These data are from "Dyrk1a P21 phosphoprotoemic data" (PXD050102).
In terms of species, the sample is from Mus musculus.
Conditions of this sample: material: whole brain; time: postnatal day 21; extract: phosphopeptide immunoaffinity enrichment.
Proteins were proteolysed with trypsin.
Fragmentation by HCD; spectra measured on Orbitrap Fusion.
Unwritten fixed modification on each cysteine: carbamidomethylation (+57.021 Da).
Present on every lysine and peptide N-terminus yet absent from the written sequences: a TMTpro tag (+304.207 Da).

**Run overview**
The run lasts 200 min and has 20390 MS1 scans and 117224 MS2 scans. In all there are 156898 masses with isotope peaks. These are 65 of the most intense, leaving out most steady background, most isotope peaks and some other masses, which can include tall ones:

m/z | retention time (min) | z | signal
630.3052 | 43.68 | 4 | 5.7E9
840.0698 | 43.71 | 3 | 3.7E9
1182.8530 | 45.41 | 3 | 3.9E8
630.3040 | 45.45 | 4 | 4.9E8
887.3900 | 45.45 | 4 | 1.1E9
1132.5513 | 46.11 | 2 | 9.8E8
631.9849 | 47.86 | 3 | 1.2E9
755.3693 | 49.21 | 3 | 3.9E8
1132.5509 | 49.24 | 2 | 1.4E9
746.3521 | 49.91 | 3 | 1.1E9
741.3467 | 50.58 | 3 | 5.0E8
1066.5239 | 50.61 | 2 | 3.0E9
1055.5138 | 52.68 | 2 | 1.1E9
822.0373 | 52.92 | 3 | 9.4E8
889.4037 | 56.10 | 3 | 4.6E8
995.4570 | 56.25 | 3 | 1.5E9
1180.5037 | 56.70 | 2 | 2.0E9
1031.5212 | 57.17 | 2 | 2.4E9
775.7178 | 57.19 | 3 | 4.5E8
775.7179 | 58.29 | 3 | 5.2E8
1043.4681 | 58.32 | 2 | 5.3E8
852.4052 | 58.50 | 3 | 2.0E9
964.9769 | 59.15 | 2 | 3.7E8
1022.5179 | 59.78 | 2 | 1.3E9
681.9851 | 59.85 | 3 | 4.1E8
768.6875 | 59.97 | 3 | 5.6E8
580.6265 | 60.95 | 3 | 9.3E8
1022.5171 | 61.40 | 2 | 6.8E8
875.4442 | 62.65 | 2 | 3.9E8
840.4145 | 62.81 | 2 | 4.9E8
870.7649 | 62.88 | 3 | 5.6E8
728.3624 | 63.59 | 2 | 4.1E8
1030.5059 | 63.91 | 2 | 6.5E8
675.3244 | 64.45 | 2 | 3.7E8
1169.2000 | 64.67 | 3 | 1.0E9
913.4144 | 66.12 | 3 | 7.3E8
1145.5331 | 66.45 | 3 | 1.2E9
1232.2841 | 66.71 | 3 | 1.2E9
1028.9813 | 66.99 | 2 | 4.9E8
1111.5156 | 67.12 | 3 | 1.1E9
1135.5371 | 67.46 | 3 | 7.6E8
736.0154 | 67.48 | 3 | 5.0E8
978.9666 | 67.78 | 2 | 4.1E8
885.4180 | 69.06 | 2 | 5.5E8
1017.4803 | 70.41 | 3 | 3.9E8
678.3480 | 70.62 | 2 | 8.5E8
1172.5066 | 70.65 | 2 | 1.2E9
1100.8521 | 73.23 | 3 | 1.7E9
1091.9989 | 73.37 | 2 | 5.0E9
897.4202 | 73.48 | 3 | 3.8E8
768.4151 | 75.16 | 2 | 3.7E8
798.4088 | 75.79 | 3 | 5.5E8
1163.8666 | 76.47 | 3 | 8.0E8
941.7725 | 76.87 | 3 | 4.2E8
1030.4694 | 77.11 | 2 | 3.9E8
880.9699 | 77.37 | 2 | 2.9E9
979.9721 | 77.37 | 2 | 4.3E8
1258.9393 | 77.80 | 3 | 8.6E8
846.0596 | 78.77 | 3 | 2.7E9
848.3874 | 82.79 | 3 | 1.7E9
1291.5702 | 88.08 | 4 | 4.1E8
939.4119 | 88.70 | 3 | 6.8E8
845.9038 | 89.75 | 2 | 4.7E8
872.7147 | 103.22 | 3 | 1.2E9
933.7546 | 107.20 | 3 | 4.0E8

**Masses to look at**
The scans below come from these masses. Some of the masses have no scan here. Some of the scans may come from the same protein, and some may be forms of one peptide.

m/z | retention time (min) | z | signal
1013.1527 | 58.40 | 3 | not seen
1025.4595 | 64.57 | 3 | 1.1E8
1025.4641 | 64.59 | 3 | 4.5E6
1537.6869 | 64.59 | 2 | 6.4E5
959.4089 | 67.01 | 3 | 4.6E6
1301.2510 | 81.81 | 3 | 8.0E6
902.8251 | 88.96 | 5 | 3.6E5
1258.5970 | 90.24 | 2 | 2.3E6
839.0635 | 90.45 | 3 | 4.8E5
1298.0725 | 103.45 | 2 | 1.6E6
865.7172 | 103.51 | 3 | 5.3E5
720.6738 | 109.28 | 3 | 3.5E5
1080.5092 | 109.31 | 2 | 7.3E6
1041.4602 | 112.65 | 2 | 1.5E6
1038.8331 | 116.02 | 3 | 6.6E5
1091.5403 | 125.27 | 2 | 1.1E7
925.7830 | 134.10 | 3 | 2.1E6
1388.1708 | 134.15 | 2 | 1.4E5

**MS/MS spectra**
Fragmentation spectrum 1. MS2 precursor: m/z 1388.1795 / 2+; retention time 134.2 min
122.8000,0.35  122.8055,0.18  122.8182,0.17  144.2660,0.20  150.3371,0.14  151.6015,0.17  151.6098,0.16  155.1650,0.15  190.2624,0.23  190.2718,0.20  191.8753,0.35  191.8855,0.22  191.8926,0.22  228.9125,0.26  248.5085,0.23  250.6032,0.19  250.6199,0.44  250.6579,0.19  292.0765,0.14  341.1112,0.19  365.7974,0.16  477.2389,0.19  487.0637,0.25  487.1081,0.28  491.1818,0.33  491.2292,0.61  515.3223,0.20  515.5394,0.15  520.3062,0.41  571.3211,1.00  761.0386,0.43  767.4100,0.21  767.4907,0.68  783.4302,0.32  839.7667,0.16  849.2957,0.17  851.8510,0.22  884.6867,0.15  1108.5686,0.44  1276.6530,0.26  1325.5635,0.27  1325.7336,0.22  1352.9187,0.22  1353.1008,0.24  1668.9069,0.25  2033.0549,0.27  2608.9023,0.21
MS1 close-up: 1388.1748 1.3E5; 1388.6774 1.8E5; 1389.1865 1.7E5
Shortlist:
* SQPPS[Phospho]PGLIAS[Phospho]PAPPDLDPEAVR	60%
From: Rootletin (Crocc, Q8CJ40), if the peptide is right
Fragment ions: 571.32 [y5] | 1108.57 [y10] | 520.31 [b2] | 783.43 [b5-H3PO4] | 1276.65 [y12]

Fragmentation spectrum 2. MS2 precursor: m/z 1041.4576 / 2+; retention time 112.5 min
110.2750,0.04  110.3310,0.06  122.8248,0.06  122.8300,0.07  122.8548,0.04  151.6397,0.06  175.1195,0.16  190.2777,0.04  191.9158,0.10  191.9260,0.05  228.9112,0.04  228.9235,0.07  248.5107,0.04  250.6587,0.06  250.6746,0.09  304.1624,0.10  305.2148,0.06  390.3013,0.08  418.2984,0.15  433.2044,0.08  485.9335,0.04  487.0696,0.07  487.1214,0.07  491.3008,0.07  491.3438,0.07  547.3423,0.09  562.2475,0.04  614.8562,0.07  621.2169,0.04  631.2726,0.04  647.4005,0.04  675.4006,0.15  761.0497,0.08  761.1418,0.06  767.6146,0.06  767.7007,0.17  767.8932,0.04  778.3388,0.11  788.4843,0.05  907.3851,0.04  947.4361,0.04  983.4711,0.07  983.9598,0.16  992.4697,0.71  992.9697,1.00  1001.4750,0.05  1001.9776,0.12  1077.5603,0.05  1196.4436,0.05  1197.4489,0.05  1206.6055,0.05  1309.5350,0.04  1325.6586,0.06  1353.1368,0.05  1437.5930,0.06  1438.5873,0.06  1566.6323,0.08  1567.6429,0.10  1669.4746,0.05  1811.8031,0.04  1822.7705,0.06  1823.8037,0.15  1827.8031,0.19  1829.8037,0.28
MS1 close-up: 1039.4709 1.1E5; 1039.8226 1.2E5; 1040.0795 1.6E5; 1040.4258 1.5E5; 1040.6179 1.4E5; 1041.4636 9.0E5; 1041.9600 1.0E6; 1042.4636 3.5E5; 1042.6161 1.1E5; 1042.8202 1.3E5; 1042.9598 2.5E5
Shortlist:
* LEQLCEEFS[Phospho]EEER	99%
From: Gametogenetin-binding protein 2 (Ggnbp2, Q5SV77)
Fragment ions: 992.97 [precursor-H3PO4(2+) M+1] | 992.47 [precursor-H3PO4(2+)] | 175.12 [y1] | 675.40 [b3] | 418.30 [b1] | 778.34 [y6-H3PO4] | 304.16 [y2] | 1567.64 [y12-H3PO4 M+1] | 547.34 [b2] | 1566.63 [y12-H3PO4] | 433.20 [y3] | 390.30 [a1] | 1438.59 [y11-H3PO4 M+1] | 1437.59 [y11-H3PO4] | 305.21 [tag ion] | 788.48 [b4] | 1077.56 [b6] | 1206.61 [b7] | 1197.45 [y9-H3PO4 M+1] | 1196.44 [y9-H3PO4] | 562.25 [y4] | 647.40 [a3] | 907.39 [y7-H3PO4] | 1309.54 [y10-H3PO4] | 631.27 [y5-H3PO4]

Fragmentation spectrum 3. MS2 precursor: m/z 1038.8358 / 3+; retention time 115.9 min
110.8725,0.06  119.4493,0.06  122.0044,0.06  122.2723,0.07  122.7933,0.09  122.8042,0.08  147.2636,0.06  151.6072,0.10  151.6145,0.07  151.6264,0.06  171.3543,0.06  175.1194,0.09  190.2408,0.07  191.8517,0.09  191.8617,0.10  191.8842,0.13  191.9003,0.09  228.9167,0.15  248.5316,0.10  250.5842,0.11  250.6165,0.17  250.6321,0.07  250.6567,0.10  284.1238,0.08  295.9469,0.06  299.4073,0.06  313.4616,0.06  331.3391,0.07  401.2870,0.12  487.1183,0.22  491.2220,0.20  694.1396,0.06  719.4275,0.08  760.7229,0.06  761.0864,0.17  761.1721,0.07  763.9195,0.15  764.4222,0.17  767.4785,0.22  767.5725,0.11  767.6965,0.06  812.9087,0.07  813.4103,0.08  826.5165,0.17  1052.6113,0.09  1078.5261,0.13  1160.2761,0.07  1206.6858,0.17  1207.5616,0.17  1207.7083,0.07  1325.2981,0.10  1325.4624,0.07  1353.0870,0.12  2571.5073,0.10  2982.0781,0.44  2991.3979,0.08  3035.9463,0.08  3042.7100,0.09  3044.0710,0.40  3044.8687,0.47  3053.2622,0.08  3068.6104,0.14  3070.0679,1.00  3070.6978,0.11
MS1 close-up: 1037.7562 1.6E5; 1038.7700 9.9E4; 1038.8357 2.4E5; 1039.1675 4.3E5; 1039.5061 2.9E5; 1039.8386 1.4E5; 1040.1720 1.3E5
Shortlist:
* TLAEEDDEPEGPPGS[Phospho]PGPEPQTVLLR	90%
From: Anoctamin-8 (Ano8, Q6PB70)
Fragment ions: 1207.56 [b8] | 826.52 [y7] | 764.42 [y15-H3PO4(2+) M+1] | 1206.69 [y11] | 763.92 [y15-H3PO4(2+)] | 1078.53 [b7] | 401.29 [y3] | 1052.61 [y9] | 175.12 [y1] | 813.41 [y15(2+) M+1] | 719.43 [b4] | 812.91 [y15(2+)]

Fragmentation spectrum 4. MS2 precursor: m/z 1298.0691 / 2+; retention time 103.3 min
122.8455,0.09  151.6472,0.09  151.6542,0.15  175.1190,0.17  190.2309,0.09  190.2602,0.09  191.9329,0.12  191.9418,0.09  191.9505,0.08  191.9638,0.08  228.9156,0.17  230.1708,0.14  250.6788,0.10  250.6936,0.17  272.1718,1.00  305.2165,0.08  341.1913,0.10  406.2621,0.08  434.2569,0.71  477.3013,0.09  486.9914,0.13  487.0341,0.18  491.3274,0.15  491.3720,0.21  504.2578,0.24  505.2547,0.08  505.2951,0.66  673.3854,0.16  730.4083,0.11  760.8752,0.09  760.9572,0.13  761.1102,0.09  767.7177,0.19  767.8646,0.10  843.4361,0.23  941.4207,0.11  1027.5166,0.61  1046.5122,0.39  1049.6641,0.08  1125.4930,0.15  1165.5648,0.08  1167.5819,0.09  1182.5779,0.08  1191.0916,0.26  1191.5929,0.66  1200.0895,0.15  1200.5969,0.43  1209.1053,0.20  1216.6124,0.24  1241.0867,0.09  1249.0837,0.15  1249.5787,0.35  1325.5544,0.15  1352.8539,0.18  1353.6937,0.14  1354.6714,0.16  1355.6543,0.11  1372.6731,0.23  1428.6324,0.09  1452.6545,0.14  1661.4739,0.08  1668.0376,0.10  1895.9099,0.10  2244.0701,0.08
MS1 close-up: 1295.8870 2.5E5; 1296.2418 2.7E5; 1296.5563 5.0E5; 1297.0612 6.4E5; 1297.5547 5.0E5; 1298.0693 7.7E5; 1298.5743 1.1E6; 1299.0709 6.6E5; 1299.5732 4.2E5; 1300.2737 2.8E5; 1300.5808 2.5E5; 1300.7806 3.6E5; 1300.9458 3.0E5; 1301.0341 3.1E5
Shortlist:
* EAPAGGSGDGLSS[Phospho]PSPLEYS[Phospho]PR	95%
From: Rootletin (Crocc, Q8CJ40)
Fragment ions: 272.17 [y2] | 434.26 [b1] | 505.30 [b2] | 1027.52 [y9-H3PO4] | 1046.51 [b9] | 1249.58 [precursor-H3PO4(2+) M+1] | 504.26 [y4-H3PO4] | 1216.61 [b11] | 1372.67 [b13-H3PO4] | 843.44 [y7-H3PO4] | 175.12 [y1] | 673.39 [b4] | 1249.08 [precursor-H3PO4(2+)] | 1125.49 [y9] | 730.41 [b5] | 941.42 [y7] | 341.19 [y3-H3PO4] | 477.30 [a2] | 305.22 [tag ion] | 406.26 [a1]

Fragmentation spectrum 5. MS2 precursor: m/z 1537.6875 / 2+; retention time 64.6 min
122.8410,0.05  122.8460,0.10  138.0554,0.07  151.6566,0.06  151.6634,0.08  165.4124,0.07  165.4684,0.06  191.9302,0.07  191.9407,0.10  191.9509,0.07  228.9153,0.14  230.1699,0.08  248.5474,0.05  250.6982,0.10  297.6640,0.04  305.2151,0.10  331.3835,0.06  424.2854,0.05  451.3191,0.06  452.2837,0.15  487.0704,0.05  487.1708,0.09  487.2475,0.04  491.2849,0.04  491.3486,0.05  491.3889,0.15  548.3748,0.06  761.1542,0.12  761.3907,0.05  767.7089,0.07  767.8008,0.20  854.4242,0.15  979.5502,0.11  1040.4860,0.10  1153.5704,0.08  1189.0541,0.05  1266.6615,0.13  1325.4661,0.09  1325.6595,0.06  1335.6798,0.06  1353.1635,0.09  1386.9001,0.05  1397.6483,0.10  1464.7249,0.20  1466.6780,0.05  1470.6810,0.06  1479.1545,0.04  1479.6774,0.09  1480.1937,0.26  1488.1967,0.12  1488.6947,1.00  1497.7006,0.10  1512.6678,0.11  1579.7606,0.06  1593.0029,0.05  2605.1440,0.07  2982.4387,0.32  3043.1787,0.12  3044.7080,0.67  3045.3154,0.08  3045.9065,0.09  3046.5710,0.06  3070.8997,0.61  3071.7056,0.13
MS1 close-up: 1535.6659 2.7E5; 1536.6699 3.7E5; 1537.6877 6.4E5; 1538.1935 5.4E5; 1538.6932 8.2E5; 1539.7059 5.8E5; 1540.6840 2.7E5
Shortlist:
* FSGEEGEIEDDES[Phospho]GTENREEK	98%
From: Thyroid hormone receptor-associated protein 3 (Thrap3, Q569Z6)
Fragment ions: 1488.69 [precursor-H3PO4(2+)] | 1464.72 [y10-H3PO4] | 452.28 [b1] | 854.42 [b5] | 1266.66 [y8] | 979.55 [y5] | 1512.67 [b11] | 305.22 [tag ion] | 1040.49 [b7] | 1397.65 [b10] | 1153.57 [b8] | 1579.76 [y11-H3PO4] | 1335.68 [y9-H3PO4] | 451.32 [y1] | 424.29 [a1]

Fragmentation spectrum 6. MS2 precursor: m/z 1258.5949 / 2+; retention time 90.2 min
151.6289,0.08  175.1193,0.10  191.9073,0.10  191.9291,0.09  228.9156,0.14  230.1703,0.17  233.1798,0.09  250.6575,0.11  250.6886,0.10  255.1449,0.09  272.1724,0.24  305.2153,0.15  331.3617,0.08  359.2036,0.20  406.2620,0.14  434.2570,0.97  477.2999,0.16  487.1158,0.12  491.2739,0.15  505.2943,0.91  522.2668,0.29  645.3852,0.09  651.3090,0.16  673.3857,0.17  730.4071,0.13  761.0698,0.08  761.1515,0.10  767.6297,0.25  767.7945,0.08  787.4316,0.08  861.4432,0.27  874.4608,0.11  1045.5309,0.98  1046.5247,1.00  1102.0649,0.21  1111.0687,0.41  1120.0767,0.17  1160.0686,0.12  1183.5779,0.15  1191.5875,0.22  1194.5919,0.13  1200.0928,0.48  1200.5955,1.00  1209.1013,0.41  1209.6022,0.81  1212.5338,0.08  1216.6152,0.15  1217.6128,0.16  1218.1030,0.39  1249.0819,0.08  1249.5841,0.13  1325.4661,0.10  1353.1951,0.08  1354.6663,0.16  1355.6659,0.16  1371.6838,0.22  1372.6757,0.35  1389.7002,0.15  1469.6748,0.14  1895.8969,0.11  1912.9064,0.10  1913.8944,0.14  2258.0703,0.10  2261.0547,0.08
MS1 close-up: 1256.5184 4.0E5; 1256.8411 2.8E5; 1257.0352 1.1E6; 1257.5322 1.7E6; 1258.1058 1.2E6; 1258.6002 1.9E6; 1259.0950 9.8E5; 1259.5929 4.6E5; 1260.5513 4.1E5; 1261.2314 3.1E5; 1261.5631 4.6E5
Shortlist:
* EAPAGGSGDGLSS[Phospho]PSPLEYSPR at M+1	95%
From: Rootletin (Crocc, Q8CJ40)
Fragment ions: 1045.53 [y9] | 434.26 [b1] | 505.29 [b2] | 1209.60 [precursor-H3PO4(2+) M+1] | 1209.10 [precursor-H3PO4(2+)] | 1372.68 [b13-H3PO4] | 522.27 [y4] | 861.44 [y7] | 272.17 [y2] | 1371.68 [y13-H3PO4] | 359.20 [y3] | 673.39 [b4] | 651.31 [y5] | 1217.61 [b11 M+1] | 477.30 [a2] | 1216.62 [b11] | 305.22 [tag ion] | 1913.89 [y20-H3PO4 M+1] | 406.26 [a1] | 1469.67 [y13] | 730.41 [b5] | 1249.58 [precursor-NH3(2+)] | 874.46 [b7] | 175.12 [y1] | 1912.91 [y20-H3PO4] | 255.14 [y2-NH3] | 787.43 [b6] | 1212.53 [y10] | 1249.08 [precursor-H2O(2+)]

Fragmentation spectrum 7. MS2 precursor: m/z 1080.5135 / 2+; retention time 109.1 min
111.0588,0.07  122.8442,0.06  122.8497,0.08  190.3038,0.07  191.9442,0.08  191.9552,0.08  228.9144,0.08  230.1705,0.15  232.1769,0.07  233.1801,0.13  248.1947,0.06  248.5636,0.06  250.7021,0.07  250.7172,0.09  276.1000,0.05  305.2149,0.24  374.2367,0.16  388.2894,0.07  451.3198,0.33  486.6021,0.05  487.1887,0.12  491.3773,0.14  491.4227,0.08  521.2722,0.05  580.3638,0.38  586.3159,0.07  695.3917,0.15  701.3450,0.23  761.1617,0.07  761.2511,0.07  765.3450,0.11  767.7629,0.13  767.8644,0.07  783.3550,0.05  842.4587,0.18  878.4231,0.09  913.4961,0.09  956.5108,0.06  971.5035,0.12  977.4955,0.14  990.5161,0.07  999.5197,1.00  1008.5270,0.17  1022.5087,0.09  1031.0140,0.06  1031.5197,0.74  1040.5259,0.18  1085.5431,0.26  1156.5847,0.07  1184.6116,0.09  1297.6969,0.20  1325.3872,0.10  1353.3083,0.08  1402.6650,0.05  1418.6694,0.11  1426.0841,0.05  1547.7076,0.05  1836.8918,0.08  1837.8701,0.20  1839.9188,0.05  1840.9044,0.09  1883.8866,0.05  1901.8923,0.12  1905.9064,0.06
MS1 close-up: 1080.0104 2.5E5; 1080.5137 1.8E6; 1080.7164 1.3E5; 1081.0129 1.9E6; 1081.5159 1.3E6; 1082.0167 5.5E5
Shortlist:
* S[Phospho]M[Oxidation]EDLVNEFDEK	99%
From: Fasciculation and elongation protein zeta-1 (Fez1, Q8K0X8)
Fragment ions: 1031.52 [precursor-H3PO4(2+)] | 580.36 [y2] | 451.32 [y1] | 1085.54 [y6] | 305.21 [tag ion] | 1297.70 [y8] | 842.46 [y4] | 695.39 [y3] | 977.50 [b6-H3PO4] | 971.50 [y5] | 765.35 [b4-H3PO4] | 1184.61 [y7] | 878.42 [b5-H3PO4] | 521.27 [b2-H3PO4]

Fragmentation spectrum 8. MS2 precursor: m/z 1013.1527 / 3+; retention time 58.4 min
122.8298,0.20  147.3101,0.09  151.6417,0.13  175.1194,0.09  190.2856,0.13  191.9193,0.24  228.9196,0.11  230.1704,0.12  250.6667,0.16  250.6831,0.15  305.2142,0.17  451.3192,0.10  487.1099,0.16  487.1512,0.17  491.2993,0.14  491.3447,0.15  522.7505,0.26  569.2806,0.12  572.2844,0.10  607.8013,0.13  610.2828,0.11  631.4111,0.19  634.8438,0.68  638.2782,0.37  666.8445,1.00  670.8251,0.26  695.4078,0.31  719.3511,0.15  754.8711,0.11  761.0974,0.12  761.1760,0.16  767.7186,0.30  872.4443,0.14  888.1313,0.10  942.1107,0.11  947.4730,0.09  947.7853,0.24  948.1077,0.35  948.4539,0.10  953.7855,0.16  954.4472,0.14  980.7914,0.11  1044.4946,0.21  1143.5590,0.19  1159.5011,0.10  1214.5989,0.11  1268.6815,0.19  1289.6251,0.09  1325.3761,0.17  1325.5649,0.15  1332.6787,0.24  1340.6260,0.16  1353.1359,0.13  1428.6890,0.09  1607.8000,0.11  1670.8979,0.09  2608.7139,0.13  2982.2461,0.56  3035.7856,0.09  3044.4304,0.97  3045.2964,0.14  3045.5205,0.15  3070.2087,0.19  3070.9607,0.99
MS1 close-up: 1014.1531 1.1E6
Shortlist:
* SHVEDGDVAGS[Phospho]PAVPPAEQDPM[Oxidation]K	90%
From: Ribosome-binding protein 1 (Rrbp1, Q99PL5)
Fragment ions: 666.84 [y9(2+)] | 634.84 [y9-CH4SO(2+)] | 638.28 [int. PPAEQD] | 695.41 [y3] | 522.75 [b7(2+)] | 670.83 [b11-H3PO4(2+)] | 1332.68 [y9] | 1044.49 [b7] | 1143.56 [b8] | 1268.68 [y9-CH4SO] | 631.41 [y3-CH4SO] | 305.21 [tag ion] | 719.35 [b12-H3PO4(2+)] | 872.44 [b5] | 607.80 [b9(2+)] | 1214.60 [b9] | 1607.80 [b14-H3PO4] | 754.87 [b13-H3PO4(2+)] | 572.28 [b8(2+)] | 451.32 [y1]

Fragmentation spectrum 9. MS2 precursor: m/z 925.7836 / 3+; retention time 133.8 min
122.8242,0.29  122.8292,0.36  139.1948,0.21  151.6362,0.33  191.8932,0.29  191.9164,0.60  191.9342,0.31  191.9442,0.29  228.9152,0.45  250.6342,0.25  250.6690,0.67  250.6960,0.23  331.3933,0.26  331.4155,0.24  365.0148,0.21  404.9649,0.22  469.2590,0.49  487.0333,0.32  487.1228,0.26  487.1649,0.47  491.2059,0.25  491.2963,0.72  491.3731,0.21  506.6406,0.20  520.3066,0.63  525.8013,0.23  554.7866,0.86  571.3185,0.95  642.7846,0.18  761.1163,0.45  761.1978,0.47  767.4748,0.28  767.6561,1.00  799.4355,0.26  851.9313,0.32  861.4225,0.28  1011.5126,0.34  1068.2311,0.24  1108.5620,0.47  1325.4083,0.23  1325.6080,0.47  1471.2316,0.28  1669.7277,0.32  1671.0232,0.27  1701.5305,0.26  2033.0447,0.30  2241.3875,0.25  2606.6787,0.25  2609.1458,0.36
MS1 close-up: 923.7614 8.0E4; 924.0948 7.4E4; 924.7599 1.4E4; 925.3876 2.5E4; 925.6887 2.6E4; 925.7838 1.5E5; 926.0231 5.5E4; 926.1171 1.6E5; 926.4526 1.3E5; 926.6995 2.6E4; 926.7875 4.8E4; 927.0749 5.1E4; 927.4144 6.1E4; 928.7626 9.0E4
Shortlist:
* SQPPS[Phospho]PGLIAS[Phospho]PAPPDLDPEAVR	60%
From: Rootletin (Crocc, Q8CJ40), if the peptide is right
Fragment ions: 571.32 [y5] | 554.79 [y10(2+)] | 520.31 [b2] | 1108.56 [y10] | 1011.51 [y9] | 799.44 [y7]

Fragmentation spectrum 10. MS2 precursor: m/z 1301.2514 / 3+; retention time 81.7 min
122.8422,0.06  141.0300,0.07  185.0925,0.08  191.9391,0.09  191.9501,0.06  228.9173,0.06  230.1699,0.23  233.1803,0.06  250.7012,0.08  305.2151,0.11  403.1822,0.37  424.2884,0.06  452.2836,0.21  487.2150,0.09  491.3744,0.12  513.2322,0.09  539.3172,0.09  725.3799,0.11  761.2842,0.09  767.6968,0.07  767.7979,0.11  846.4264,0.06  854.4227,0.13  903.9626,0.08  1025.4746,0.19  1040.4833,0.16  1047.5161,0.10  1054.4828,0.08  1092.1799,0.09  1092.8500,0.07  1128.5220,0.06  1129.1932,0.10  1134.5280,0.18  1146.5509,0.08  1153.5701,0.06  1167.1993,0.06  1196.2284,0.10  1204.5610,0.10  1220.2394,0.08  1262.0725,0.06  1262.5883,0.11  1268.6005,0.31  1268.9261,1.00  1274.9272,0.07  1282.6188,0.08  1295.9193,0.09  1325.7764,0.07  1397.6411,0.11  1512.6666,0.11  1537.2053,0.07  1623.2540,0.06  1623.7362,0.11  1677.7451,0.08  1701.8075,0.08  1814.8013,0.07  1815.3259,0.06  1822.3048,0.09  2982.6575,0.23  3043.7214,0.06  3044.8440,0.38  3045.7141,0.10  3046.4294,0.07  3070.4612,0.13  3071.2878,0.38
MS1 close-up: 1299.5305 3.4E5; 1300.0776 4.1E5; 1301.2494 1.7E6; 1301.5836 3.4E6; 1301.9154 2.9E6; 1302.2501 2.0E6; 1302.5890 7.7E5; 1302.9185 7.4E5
Compared with scan 5, this peptide measures about 827.37 Da heavier. The peaks in common include that scan's b1, b5, b7, b8, b10 and b11.
Shortlist:
* FSGEEGEIEDDES[Phospho]GTENREEKDSLQPSAE	85%
From: Thyroid hormone receptor-associated protein 3 (Thrap3, Q569Z6)
Fragment ions: 1268.93 [precursor-H3PO4(3+) M+1] | 403.18 [y4] | 1268.60 [precursor-H3PO4(3+)] | 452.28 [b1] | 1040.48 [b7] | 854.42 [b5] | 305.22 [tag ion] | 725.38 [b4] | 1512.67 [b11] | 1397.64 [b10] | 1047.52 [y16(2+)] | 539.32 [b2] | 513.23 [y5-H2O] | 1677.75 [b24-NH3(2+)] | 1146.55 [y18-H3PO4(2+)] | 903.96 [y13(2+)] | 1282.62 [b9] | 1537.21 [b22-H3PO4(2+)] | 1153.57 [b8] | 424.29 [a1]

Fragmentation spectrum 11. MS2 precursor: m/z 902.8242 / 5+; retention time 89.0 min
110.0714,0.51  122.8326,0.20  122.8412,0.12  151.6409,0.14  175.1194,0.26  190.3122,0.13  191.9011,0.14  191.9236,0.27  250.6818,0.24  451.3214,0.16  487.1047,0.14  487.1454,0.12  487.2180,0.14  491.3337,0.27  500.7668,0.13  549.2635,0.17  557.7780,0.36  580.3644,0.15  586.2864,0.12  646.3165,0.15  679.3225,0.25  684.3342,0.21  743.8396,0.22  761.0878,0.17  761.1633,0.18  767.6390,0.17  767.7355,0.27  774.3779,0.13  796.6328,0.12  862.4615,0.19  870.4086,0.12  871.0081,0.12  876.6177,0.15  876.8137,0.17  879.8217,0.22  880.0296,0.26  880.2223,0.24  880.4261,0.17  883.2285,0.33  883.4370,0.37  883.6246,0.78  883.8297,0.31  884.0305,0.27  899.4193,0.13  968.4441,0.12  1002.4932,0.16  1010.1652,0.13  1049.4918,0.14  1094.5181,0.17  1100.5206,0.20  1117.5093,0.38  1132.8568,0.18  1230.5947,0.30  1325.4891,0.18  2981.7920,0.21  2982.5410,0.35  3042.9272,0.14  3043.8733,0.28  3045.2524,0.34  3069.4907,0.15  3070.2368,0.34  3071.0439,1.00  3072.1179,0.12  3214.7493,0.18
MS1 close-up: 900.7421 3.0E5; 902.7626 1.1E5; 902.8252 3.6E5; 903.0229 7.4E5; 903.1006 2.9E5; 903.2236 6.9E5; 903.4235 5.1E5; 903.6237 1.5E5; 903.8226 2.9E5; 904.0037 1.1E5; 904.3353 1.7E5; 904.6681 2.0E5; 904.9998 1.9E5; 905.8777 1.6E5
Shortlist:
* ELNSNHDGADETS[Phospho]EKEQQEAIEHIDEVQNEIDR	60%
* ELNSNHDGADET[Phospho]SEKEQQEAIEHIDEVQNEIDR	30%
Too few site-determining ions to place the modification firmly.
From: Isoform 2 of Protein SET (Set, Q9EQU5-2)
Fragment ions for the first candidate: 110.07 [imm. H] | 1117.51 [y9] | 883.44 [precursor-H3PO4(5+) M+1] | 557.78 [b7(2+)] | 883.23 [precursor-H3PO4(5+)] | 1230.59 [y10] | 175.12 [y1] | 679.32 [b10(2+)] | 743.84 [b11(2+)] | 684.33 [y11(2+)] | 862.46 [b5] | 1132.86 [y26(3+)] | 549.26 [b7-NH3(2+)] | 1002.49 [y8] | 646.32 [y5] | 899.42 [precursor-NH3(5+)] | 774.38 [y6] | 586.29 [b8(2+)]

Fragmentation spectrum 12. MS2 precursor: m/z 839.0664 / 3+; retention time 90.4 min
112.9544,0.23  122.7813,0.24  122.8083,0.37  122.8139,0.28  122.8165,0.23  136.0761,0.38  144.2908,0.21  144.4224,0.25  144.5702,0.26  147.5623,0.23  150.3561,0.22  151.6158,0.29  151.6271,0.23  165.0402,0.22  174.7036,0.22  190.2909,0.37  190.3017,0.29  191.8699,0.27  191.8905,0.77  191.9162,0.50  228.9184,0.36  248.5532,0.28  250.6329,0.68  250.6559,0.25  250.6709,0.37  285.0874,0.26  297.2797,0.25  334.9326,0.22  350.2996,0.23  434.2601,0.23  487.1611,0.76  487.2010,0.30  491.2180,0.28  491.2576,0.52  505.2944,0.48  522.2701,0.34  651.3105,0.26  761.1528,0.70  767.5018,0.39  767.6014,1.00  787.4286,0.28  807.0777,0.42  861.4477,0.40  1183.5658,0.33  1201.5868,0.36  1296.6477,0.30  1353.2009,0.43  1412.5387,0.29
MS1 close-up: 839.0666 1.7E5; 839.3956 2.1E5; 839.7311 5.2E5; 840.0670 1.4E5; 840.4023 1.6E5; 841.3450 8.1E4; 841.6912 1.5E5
Shortlist:
* EAPAGGSGDGLSSPS[Phospho]PLEYSPR	60%
* EAPAGGSGDGLSS[Phospho]PSPLEYSPR	20%
Too few site-determining ions to place the modification firmly.
From: Rootletin (Crocc, Q8CJ40)
Fragment ions for the first candidate: 505.29 [b2] | 861.45 [y7] | 136.08 [imm. Y] | 1201.59 [y11-H3PO4] | 522.27 [y4] | 787.43 [b6] | 651.31 [y5] | 434.26 [b1]

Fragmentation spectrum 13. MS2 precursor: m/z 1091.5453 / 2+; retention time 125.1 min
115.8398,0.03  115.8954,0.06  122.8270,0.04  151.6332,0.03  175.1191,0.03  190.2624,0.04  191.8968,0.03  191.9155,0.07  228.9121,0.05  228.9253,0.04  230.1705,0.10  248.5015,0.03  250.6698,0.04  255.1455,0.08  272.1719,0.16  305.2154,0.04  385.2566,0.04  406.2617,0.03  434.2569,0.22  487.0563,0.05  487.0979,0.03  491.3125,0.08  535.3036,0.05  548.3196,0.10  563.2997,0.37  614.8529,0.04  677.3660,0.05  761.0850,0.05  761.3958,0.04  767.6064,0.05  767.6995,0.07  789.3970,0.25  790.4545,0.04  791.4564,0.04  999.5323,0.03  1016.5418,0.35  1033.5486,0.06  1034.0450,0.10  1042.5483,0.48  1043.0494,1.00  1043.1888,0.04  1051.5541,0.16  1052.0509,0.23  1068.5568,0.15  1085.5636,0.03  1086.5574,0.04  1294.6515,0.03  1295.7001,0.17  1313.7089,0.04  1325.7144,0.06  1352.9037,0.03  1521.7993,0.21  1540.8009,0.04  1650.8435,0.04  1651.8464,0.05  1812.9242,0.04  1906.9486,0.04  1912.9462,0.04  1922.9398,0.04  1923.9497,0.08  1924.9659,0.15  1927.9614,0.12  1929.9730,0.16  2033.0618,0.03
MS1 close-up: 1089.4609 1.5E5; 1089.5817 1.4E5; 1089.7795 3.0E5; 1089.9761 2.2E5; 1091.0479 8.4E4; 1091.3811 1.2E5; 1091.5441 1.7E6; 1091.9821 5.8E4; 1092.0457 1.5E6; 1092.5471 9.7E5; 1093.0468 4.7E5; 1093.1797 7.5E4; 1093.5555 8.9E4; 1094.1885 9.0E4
Shortlist:
* EEPEPLS[Phospho]PELEYIPR	99%
From: Probable thioesterase PNKD (Pnkd, Q69ZP3)
Fragment ions: 1043.05 [precursor-H3PO4(2+) M+1] | 1042.55 [precursor-H3PO4(2+)] | 563.30 [b2] | 1016.54 [y8] | 789.40 [b4] | 434.26 [b1] | 1521.80 [y13-H3PO4] | 1295.70 [y11-H3PO4] | 272.17 [y2] | 1068.56 [b7-H3PO4] | 548.32 [y4] | 255.15 [y2-NH3] | 677.37 [y5] | 535.30 [a2] | 1651.85 [y14-H3PO4 M+1] | 305.22 [tag ion] | 761.40 [y13-H3PO4(2+)] | 1650.84 [y14-H3PO4] | 1812.92 [b13-H3PO4] | 1086.56 [y9-H3PO4 M+1] | 385.26 [y3] | 1085.56 [y9-H3PO4] | 999.53 [b6] | 175.12 [y1] | 406.26 [a1] | 1294.65 [b9-H3PO4]

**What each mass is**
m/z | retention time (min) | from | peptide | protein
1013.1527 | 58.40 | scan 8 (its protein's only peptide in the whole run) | SHVEDGDVAGS[Phospho]PAVPPAEQDPM[Oxidation]K | Rrbp1 (rests on one peptide)
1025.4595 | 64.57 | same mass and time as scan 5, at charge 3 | FSGEEGEIEDDES[Phospho]GTENREEK | Thrap3
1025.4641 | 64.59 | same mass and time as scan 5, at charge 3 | FSGEEGEIEDDES[Phospho]GTENREEK | Thrap3
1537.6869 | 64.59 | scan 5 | FSGEEGEIEDDES[Phospho]GTENREEK | Thrap3
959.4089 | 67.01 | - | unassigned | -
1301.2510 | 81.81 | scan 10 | FSGEEGEIEDDES[Phospho]GTENREEKDSLQPSAE | Thrap3
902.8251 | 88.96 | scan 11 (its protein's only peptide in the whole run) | ELNSNHDGADETS[Phospho]EKEQQEAIEHIDEVQNEIDR (site uncertain) | Set (rests on one peptide)
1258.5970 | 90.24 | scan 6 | EAPAGGSGDGLSS[Phospho]PSPLEYSPR at M+1 | Crocc
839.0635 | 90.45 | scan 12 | EAPAGGSGDGLSSPS[Phospho]PLEYSPR (site uncertain) | Crocc
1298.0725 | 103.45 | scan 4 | EAPAGGSGDGLSS[Phospho]PSPLEYS[Phospho]PR | Crocc
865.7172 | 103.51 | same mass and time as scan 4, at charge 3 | EAPAGGSGDGLSS[Phospho]PSPLEYS[Phospho]PR | Crocc
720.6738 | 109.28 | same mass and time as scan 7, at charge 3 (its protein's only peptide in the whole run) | S[Phospho]M[Oxidation]EDLVNEFDEK | Fez1 (rests on one peptide)
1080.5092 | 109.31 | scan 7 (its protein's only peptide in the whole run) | S[Phospho]M[Oxidation]EDLVNEFDEK | Fez1 (rests on one peptide)
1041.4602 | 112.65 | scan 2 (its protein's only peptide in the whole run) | LEQLCEEFS[Phospho]EEER | Ggnbp2 (rests on one peptide)
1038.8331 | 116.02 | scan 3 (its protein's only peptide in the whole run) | TLAEEDDEPEGPPGS[Phospho]PGPEPQTVLLR | Ano8 (rests on one peptide)
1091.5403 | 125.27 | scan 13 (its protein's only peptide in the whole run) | EEPEPLS[Phospho]PELEYIPR | Pnkd (rests on one peptide)
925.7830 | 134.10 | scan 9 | SQPPS[Phospho]PGLIAS[Phospho]PAPPDLDPEAVR (uncertain) | Crocc, if the peptide is right
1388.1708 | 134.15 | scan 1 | SQPPS[Phospho]PGLIAS[Phospho]PAPPDLDPEAVR (uncertain) | Crocc, if the peptide is right

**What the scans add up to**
- Scans 5 and 10: 2 peptides of Thyroid hormone receptor-associated protein 3 (Thrap3, Q569Z6). These scans cover residues 923-951 of its 951 residues.